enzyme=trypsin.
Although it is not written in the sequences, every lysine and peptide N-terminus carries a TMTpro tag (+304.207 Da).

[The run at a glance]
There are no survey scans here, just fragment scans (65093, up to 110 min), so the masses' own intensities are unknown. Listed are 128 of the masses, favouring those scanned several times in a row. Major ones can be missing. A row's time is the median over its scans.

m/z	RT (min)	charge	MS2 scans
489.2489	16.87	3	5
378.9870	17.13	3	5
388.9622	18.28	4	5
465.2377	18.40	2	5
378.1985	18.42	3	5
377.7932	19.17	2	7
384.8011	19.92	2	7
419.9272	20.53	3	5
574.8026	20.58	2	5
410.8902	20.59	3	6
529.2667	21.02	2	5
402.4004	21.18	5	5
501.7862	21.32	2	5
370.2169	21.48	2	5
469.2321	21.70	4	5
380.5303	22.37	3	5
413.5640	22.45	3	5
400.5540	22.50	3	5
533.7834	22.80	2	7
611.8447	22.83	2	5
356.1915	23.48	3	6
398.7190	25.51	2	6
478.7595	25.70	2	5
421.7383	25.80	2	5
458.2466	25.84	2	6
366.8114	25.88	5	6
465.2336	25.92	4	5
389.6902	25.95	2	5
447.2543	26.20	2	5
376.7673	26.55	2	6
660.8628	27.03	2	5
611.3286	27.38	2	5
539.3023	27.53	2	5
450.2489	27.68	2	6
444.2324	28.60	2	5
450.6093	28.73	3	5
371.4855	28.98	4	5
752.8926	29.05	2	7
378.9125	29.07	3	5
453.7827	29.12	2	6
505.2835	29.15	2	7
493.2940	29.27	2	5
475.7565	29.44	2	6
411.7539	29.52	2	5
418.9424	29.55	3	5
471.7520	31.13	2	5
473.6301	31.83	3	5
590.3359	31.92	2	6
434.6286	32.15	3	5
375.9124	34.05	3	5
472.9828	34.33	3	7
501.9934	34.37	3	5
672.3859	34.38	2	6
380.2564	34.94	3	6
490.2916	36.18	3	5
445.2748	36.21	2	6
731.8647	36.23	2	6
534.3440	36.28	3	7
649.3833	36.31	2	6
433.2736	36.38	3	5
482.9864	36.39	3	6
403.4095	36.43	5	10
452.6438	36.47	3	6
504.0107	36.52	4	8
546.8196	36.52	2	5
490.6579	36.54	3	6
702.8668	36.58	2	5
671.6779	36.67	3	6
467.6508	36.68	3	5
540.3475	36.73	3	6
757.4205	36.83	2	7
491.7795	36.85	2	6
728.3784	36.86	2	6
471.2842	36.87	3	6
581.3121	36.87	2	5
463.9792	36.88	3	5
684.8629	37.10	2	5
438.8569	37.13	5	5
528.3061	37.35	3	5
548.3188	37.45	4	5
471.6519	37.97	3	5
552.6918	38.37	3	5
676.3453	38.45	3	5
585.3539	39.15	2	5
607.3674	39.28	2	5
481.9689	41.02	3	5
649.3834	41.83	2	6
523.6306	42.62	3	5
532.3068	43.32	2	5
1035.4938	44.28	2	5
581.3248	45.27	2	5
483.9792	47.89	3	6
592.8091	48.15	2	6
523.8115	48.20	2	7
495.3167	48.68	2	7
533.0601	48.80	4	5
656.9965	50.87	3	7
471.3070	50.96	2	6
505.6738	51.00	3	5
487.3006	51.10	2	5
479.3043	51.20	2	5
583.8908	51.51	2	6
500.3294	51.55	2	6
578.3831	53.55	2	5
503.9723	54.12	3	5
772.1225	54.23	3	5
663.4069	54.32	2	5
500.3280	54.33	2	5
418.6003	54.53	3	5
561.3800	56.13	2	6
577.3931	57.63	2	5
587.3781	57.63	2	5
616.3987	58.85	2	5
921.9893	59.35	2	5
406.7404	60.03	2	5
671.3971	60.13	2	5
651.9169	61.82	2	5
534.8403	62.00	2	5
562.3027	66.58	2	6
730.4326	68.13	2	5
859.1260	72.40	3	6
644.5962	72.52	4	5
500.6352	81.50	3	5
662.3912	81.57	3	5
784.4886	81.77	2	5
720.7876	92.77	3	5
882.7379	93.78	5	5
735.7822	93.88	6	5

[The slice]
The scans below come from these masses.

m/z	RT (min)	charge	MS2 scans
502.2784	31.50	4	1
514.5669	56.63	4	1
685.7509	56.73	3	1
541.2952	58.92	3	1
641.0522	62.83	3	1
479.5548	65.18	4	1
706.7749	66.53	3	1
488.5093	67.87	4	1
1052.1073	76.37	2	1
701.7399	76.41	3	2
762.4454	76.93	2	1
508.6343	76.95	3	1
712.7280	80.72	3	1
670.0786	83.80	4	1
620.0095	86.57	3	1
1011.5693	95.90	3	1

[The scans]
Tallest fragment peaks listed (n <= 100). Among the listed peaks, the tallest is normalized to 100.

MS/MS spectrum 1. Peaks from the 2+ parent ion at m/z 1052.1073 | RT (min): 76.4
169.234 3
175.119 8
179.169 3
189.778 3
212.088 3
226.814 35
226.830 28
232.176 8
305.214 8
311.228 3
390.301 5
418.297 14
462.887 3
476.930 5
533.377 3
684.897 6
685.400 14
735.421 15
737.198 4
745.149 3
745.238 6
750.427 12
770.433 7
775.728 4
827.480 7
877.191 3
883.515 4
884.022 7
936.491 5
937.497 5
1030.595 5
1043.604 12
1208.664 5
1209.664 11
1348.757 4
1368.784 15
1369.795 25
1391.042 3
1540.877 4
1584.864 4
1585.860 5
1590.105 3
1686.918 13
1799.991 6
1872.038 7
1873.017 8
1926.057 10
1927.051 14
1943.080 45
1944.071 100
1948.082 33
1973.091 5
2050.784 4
Best hit: LTTDKGEWLLYR (prob. 99%)
Peak labels:
  175.119 y1
  750.427 y5
  936.491 y7
  1368.784 y8
  684.897 y8++
  1584.864 y10
  418.297 b1
  735.421 b4
  770.433 b8++
  883.515 b10++
  390.301 a1
  305.214 tag ion
  884.022 b10++ isotope
  937.497 y7 isotope
  1369.795 y8 isotope
  1585.860 y10 isotope

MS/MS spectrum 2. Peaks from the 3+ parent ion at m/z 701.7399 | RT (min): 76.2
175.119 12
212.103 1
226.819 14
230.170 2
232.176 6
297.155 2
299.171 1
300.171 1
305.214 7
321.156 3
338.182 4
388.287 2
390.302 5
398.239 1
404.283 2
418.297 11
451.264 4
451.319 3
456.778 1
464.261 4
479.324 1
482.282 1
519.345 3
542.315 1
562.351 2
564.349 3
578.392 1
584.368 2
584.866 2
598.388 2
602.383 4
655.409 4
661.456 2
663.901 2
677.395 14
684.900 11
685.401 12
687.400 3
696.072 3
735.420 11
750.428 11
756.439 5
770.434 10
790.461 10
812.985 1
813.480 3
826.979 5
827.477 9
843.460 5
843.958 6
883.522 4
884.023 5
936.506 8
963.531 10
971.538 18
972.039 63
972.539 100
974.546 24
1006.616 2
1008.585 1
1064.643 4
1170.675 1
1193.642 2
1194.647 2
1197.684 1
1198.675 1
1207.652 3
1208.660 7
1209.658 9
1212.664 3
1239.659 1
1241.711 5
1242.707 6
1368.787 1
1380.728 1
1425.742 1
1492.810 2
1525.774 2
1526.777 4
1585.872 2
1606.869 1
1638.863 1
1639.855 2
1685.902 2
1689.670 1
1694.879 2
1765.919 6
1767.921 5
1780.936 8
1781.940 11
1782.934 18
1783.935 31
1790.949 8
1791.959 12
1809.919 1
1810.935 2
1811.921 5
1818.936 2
Same neutral mass as scan 1, in a different charge state and at about the same time. Shared peaks include scan 1's b1, b4, b8++, b10++, y1, y5, y8 and y8++.
Best hit: LTTDKGEWLLYR (prob. 99%)
Peak labels:
  175.119 y1
  338.182 y2
  451.264 y3
  564.349 y4
  750.428 y5
  1368.787 y8
  684.900 y8++
  1685.902 y11
  843.460 y11++
  418.297 b1
  519.345 b2
  735.420 b4
  584.368 b5++
  677.395 b7++
  770.434 b8++
  826.979 b9++
  883.522 b10++
  321.156 y2-NH3
  602.383 b3-H2O
  390.302 a1
  305.214 tag ion
  584.866 b5++ isotope
  685.401 y8++ isotope
  827.477 b9++ isotope
  843.958 y11++ isotope
  884.023 b10++ isotope
Probably mixed in: GTVIDHIPAQIGFK (3+), giving y1 451.319, b3 562.351, y2 598.388, y3 655.409, b5 790.461, y7 1064.643

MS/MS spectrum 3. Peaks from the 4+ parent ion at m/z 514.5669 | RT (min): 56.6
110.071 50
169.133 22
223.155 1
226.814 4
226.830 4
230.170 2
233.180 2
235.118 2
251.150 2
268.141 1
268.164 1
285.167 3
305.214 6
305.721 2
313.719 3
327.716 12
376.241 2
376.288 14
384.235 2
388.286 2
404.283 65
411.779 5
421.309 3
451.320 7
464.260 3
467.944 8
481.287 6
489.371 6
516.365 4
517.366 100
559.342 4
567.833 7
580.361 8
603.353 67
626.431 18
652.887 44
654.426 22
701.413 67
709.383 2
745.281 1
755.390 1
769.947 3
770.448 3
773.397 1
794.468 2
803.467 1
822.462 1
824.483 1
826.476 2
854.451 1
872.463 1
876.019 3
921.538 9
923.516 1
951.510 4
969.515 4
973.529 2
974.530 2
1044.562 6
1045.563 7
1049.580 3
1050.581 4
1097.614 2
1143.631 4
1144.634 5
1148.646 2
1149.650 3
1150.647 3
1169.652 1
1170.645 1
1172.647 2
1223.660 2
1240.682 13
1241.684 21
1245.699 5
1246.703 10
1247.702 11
Best hit: VLHPVAGRPMIEK (prob. 99%)
Peak labels:
  451.320 y1
  580.361 y2
  824.483 y4
  921.538 y5
  567.833 y7++
  603.353 y8++
  652.887 y9++
  701.413 y10++
  467.944 y10+++
  769.947 y11++
  404.283 b1
  517.366 b2
  654.426 b3
  327.716 b3++
  376.241 b4++
  559.342 b8-NH3++
  376.288 a1
  489.371 a2
  626.431 a3
  223.155 int(LH-CO)
  235.118 int(HP)
  251.150 int(LH)
  268.164 int(PVA)
  285.167 int(AGR)
  384.235 int(VAGR)
  481.287 int(PVAGR)
  110.071 immonium H
  305.214 tag ion
  770.448 y11++ isotope

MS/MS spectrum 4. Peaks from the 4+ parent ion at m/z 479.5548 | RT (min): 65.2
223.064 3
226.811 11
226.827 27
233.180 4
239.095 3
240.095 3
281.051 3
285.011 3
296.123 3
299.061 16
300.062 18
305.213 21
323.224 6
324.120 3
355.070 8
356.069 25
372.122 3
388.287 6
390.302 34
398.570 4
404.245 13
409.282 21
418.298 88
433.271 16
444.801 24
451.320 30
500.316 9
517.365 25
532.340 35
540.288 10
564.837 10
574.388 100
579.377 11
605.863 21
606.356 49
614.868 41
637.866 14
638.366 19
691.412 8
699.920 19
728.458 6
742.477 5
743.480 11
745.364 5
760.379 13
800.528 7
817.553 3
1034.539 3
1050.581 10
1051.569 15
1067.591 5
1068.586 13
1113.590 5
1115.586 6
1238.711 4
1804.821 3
Best hit: not identified

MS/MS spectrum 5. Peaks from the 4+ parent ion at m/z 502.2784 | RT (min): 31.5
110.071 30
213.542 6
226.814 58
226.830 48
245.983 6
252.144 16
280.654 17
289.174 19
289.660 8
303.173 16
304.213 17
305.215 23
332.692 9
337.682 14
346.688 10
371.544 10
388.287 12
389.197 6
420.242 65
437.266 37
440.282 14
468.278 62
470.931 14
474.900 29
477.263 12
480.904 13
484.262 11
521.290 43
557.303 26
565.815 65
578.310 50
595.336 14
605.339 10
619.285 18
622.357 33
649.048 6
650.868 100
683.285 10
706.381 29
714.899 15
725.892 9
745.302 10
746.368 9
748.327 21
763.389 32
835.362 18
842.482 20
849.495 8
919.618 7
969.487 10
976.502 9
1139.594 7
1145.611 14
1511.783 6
Best hit: DTGQGLQEHEKR (prob. 99%)
Peak labels:
  304.213 y2++
  437.266 y4++
  565.815 y6++
  622.357 y7++
  650.868 y8++
  714.899 y9++
  420.242 b1
  521.290 b2
  578.310 b3
  763.389 b5
  557.303 y6-NH3++
  746.368 b5-NH3
  110.071 immonium H
  305.215 tag ion

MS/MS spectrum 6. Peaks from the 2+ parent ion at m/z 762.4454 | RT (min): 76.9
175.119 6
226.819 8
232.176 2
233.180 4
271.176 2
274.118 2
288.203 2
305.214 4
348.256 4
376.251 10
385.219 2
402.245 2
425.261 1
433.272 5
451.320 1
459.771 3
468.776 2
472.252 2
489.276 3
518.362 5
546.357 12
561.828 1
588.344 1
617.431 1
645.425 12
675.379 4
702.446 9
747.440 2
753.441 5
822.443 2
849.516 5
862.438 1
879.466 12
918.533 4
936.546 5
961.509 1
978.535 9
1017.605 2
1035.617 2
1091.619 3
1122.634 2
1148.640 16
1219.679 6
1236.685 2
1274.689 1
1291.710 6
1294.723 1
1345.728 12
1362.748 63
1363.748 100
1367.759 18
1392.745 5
Best hit: AGLVGFSVSNLR (prob. 99%)
Peak labels:
  175.119 y1
  288.203 y2
  402.245 y3
  489.276 y4
  588.344 y5
  675.379 y6
  822.443 y7
  879.466 y8
  978.535 y9
  1091.619 y10
  1148.640 y11
  376.251 b1
  433.272 b2
  546.357 b3
  645.425 b4
  702.446 b5
  849.516 b6
  936.546 b7
  1035.617 b8
  1236.685 b10
  271.176 y2-NH3
  385.219 y3-NH3
  472.252 y4-NH3
  862.438 y8-NH3
  961.509 y9-NH3
  918.533 b7-H2O
  1017.605 b8-H2O
  348.256 a1
  518.362 a3
  617.431 a4
  753.441 parent-H2O++
  305.214 tag ion

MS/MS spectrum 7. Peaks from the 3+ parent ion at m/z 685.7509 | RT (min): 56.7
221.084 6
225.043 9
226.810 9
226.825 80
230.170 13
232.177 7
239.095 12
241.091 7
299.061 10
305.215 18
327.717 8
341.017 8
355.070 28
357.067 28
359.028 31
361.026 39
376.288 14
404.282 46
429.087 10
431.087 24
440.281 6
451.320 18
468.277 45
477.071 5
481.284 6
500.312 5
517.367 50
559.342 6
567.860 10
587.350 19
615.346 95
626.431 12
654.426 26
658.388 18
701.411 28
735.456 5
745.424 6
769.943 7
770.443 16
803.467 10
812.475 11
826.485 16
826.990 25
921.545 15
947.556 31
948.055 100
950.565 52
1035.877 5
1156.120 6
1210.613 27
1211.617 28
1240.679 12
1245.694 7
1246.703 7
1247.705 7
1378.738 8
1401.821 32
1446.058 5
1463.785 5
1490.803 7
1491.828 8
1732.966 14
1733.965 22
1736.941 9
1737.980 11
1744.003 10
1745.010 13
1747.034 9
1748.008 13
Same neutral mass as scan 3, at another charge and at about the same time. Shared peaks include scan 3's b1, b2, b3, b3++, y1, y5, y10++ and y11++.
Best hit: VLHPVAGRPMIEK (prob. 90%)
Peak labels:
  451.320 y1
  921.545 y5
  1401.821 y10
  701.411 y10++
  769.943 y11++
  826.485 y12++
  404.282 b1
  517.367 b2
  654.426 b3
  327.717 b3++
  567.860 b8++
  559.342 b8-NH3++
  376.288 a1
  626.431 a3
  481.284 int(PVAGR)
  305.215 tag ion
  826.990 y12++ isotope

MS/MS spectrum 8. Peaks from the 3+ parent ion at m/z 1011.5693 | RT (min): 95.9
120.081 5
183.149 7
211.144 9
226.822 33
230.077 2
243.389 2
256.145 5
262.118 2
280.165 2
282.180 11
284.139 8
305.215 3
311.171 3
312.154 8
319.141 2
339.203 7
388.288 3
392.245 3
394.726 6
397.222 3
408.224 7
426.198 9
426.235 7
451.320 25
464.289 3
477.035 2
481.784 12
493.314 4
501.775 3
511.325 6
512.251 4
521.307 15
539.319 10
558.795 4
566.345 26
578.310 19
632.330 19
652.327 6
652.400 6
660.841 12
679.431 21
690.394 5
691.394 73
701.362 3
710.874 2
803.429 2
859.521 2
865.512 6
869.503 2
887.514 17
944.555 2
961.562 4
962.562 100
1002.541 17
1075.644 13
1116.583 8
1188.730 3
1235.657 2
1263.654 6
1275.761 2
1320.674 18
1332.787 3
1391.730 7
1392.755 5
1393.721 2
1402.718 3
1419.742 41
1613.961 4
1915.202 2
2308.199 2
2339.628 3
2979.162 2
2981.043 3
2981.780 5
Best hit: SGELPVDNFGVPLAGSLIPWIDK (prob. 99%)
Peak labels:
  451.320 y1
  566.345 y2
  679.431 y3
  865.512 y4
  962.562 y5
  481.784 y5++
  1075.644 y6
  1188.730 y7
  1275.761 y8
  1332.787 y9
  1613.961 y12
  392.245 b1
  578.310 b3
  691.394 b4
  887.514 b6
  1002.541 b7
  1116.583 b8
  1263.654 b9
  1320.674 b10
  1419.742 b11
  944.555 y5-H2O
  869.503 b6-H2O
  1402.718 b11-NH3
  859.521 a6
  1235.657 a9
  183.149 int(LP-CO)
  211.144 int(LP)
  230.077 int(DN)
  256.145 int(PW-CO)
  262.118 int(NF)
  282.180 int(PLA)
  284.139 int(PW)
  312.154 int(PVD)
  319.141 int(NFG)
  339.203 int(PLAG)
  397.222 int(IPW)
  426.198 int(PVDN)
  426.235 int(PLAGS)
  512.251 int(PWID)
  539.319 int(PLAGSL)
  120.081 immonium F
  305.215 tag ion

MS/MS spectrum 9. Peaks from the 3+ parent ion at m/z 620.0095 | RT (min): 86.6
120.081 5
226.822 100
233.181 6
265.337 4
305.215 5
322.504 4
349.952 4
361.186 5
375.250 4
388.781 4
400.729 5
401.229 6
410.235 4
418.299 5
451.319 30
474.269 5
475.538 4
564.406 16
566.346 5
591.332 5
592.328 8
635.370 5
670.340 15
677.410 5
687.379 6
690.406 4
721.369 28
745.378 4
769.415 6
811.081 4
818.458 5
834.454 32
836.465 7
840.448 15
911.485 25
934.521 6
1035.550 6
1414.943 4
Best hit: ATDELIAAVTAHWR (prob. 99%)
Peak labels:
  670.340 y5
  769.415 y6
  840.448 y7
  911.485 y8
  592.328 b3
  721.369 b4
  834.454 b5
  305.215 tag ion

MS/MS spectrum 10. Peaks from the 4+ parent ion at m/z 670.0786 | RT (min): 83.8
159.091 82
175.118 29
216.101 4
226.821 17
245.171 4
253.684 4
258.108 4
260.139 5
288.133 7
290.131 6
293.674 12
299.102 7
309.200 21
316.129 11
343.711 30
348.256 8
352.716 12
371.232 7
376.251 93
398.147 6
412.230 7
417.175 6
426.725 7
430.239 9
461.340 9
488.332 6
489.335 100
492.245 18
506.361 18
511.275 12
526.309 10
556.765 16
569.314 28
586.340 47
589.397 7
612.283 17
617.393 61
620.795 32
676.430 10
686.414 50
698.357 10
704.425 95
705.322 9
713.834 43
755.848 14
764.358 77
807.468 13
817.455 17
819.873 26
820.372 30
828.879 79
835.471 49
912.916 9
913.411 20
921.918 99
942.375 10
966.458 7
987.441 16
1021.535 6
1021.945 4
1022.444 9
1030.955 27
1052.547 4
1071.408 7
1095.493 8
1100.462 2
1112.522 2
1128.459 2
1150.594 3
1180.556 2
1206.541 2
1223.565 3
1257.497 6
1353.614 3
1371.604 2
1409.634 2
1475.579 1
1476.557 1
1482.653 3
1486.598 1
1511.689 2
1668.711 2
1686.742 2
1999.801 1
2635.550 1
Best hit: ALQSMWETWQEMHEPGTRR (prob. 99%)
Peak labels:
  175.118 y1
  586.340 y5
  293.674 y5++
  426.725 y7++
  492.245 y8++
  1112.522 y9
  556.765 y9++
  620.795 y10++
  713.834 y11++
  764.358 y12++
  828.879 y13++
  921.918 y14++
  987.441 y15++
  1030.955 y16++
  376.251 b1
  489.335 b2
  617.393 b3
  704.425 b4
  835.471 b5
  1021.535 b6
  1150.594 b7
  569.314 y5-NH3
  698.357 y6-NH3
  966.458 y8-NH3
  1095.493 y9-NH3
  1223.565 y10-NH3
  612.283 y10-NH3++
  1409.634 y11-NH3
  705.322 y11-NH3++
  755.848 y12-NH3++
  819.873 y13-H2O++
  820.372 y13-NH3++
  912.916 y14-H2O++
  913.411 y14-NH3++
  1021.945 y16-H2O++
  1022.444 y16-NH3++
  686.414 b4-H2O
  817.455 b5-H2O
  348.256 a1
  461.340 a2
  589.397 a3
  676.430 a4
  807.468 a5
  258.108 int(QE)
  260.139 int(TW-CO)
  288.133 int(TW)
  316.129 int(WE)
  398.147 int(EMH)
  412.230 int(PGTR)
  417.175 int(WET)
  159.091 immonium W

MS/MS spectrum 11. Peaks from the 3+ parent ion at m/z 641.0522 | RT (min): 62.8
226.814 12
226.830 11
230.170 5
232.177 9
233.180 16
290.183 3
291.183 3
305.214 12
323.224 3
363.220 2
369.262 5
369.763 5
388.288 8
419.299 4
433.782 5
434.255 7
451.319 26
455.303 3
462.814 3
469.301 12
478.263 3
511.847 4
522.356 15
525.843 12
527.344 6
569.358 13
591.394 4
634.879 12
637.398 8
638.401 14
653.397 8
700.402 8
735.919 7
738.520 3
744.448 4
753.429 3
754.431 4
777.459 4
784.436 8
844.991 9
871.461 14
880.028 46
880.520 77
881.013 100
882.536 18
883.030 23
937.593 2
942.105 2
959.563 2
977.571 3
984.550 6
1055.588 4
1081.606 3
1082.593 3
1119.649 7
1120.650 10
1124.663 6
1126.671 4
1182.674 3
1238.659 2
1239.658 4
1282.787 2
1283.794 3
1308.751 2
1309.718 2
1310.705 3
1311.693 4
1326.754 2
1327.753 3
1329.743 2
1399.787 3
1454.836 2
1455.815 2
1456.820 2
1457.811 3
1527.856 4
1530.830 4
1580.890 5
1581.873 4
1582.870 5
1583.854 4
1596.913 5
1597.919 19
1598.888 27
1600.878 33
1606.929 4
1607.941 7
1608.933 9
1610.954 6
Best hit: EKALSMMAK (prob. 99%)
Peak labels:
  451.319 y1
  522.356 y2
  653.397 y3
  784.436 y4
  871.461 y5
  984.550 y6
  1055.588 y7
  744.448 y8++
  434.255 b1
  433.782 b2++
  937.593 b3
  469.301 b3++
  525.843 b4++
  569.358 b5++
  634.879 b6++
  1399.787 b7
  700.402 b7++
  735.919 b8++
  305.214 tag ion

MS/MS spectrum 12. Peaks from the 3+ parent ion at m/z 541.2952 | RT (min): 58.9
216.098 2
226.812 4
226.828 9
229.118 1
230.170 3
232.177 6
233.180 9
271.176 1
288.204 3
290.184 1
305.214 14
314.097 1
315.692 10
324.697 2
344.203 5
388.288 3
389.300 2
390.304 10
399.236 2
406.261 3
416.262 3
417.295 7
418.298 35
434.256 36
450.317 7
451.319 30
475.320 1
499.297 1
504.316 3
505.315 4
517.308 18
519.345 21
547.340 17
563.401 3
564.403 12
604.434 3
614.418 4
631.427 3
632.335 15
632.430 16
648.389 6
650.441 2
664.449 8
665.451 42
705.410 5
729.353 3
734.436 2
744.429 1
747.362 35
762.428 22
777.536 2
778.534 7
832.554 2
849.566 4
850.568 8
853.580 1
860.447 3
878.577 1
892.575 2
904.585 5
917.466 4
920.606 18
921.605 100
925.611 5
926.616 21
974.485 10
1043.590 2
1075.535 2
Best hit: EITGGLDDTQLR (prob. 99%)
Peak labels:
  288.204 y2
  416.262 y3
  517.308 y4
  632.335 y5
  747.362 y6
  860.447 y7
  917.466 y8
  974.485 y9
  1075.535 y10
  434.256 b1
  547.340 b2
  648.389 b3
  705.410 b4
  762.428 b5
  271.176 y2-NH3
  399.236 y3-NH3
  499.297 y4-H2O
  729.353 y6-H2O
  406.261 a1
  519.345 a2
  734.436 a5
  216.098 int(TGG)
  305.214 tag ion

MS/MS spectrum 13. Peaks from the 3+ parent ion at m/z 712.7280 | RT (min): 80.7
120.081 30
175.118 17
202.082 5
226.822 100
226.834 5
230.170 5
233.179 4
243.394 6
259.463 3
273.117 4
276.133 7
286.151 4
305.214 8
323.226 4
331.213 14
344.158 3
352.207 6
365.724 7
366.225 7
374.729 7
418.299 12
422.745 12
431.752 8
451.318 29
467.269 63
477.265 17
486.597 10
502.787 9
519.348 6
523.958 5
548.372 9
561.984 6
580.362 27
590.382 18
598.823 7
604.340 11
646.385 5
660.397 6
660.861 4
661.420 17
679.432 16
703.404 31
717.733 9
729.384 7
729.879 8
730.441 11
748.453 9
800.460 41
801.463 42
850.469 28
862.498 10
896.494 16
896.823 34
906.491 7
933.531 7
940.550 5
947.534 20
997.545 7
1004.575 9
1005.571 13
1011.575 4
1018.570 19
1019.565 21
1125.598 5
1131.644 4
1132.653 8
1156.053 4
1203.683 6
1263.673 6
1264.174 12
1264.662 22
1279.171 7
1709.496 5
Best hit: VGGQGFFQANFVEK (prob. 99%)
Peak labels:
  451.318 y1
  580.362 y2
  679.432 y3
  940.550 y5
  1011.575 y6
  646.385 b4
  703.404 b5
  850.469 b6
  997.545 b7
  1125.598 b8
  661.420 y3-H2O
  331.213 y3-H2O++
  120.081 immonium F
  305.214 tag ion
Probably mixed in: LTAASNAAIAFPVTTVAGR (3+), giving y1 175.118, b2 519.348, b3 590.382, y6 604.340, b5 748.453, y8 800.460, b6 862.498, b7 933.531, y9 947.534, b8 1004.575, y10 1018.570, y11 1131.644

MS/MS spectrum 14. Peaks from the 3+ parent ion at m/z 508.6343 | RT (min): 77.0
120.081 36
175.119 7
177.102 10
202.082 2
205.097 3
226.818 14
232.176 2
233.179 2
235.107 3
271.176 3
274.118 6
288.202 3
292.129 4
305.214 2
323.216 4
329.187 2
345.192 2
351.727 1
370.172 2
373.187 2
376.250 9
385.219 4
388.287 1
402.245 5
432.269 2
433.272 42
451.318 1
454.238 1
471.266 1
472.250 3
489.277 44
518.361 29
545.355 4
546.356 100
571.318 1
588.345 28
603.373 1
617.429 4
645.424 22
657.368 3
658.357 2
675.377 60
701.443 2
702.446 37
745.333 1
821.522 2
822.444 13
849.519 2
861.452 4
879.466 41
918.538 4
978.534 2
The same neutral mass as scan 6, in a different charge state and at about the same time. Shared peaks include scan 6's y2, y3, y4, y5, y6, y7, y8 and y9.
Best hit: AGLVGFSVSNLR (prob. 99%)
Peak labels:
  175.119 y1
  288.202 y2
  402.245 y3
  489.277 y4
  588.345 y5
  675.377 y6
  822.444 y7
  879.466 y8
  978.534 y9
  376.250 b1
  433.272 b2
  546.356 b3
  645.424 b4
  702.446 b5
  849.519 b6
  271.176 y2-NH3
  385.219 y3-NH3
  471.266 y4-H2O
  472.250 y4-NH3
  571.318 y5-NH3
  657.368 y6-H2O
  658.357 y6-NH3
  329.187 y6-H2O++
  861.452 y8-H2O
  918.538 b7-H2O
  518.361 a3
  617.429 a4
  821.522 a6
  177.102 int(GF-CO)
  202.082 int(SN)
  205.097 int(GF)
  235.107 int(FS)
  274.118 int(GFS-H2O)
  292.129 int(GFS)
  120.081 immonium F
  305.214 tag ion

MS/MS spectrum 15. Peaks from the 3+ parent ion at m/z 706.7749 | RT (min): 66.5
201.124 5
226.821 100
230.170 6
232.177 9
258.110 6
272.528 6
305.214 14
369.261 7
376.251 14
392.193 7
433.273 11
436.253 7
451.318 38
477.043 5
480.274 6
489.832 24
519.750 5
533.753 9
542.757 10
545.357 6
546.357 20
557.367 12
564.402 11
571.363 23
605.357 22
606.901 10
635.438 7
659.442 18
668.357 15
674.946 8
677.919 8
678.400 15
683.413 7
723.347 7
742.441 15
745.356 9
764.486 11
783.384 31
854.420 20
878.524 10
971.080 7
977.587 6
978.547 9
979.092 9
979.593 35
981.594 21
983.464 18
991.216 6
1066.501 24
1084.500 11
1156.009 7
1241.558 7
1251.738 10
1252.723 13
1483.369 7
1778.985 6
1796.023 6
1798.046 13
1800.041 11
Best hit: KLQYVNEALK (prob. 99%)
Peak labels:
  451.318 y1
  564.402 y2
  635.438 y3
  764.486 y4
  878.524 y5
  977.587 y6
  369.261 b1++
  489.832 b3++
  571.363 b4++
  677.919 b6++
  742.441 b7++
  305.214 tag ion

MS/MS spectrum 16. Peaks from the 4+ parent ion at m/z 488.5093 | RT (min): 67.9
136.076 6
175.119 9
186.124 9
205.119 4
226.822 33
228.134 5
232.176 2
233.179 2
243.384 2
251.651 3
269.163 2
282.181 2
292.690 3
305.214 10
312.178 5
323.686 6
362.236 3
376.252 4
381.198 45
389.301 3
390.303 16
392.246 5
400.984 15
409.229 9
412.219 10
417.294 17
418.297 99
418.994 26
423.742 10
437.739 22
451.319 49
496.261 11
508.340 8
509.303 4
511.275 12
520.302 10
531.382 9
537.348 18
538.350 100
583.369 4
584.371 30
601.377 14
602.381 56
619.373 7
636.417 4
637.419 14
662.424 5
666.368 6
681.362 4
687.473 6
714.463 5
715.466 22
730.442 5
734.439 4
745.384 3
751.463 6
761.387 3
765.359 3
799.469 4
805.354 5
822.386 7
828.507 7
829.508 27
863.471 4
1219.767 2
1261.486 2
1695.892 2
Best hit: GFHDIFYTGLSPHR (prob. 99%)
Peak labels:
  175.119 y1
  312.178 y2
  409.229 y3
  205.119 y3++
  496.261 y4
  666.368 y6
  362.236 b1
  509.303 b2
  323.686 b3++
  761.387 b4
  381.198 b4++
  437.739 b5++
  511.275 b6++
  136.076 immonium Y
  305.214 tag ion

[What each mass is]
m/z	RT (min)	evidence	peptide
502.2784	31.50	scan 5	DTGQGLQEHEKR
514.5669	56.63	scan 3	VLHPVAGRPMIEK
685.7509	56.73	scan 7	VLHPVAGRPMIEK
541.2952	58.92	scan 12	EITGGLDDTQLR
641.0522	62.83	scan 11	EKALSMMAK
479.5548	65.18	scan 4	unlabelled
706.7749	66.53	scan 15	KLQYVNEALK
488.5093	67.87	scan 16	GFHDIFYTGLSPHR
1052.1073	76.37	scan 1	LTTDKGEWLLYR
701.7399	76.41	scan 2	LTTDKGEWLLYR
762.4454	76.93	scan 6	AGLVGFSVSNLR
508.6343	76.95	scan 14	AGLVGFSVSNLR
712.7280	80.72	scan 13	VGGQGFFQANFVEK
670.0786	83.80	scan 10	ALQSMWETWQEMHEPGTRR
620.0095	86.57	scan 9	ATDELIAAVTAHWR
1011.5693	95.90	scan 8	SGELPVDNFGVPLAGSLIPWIDK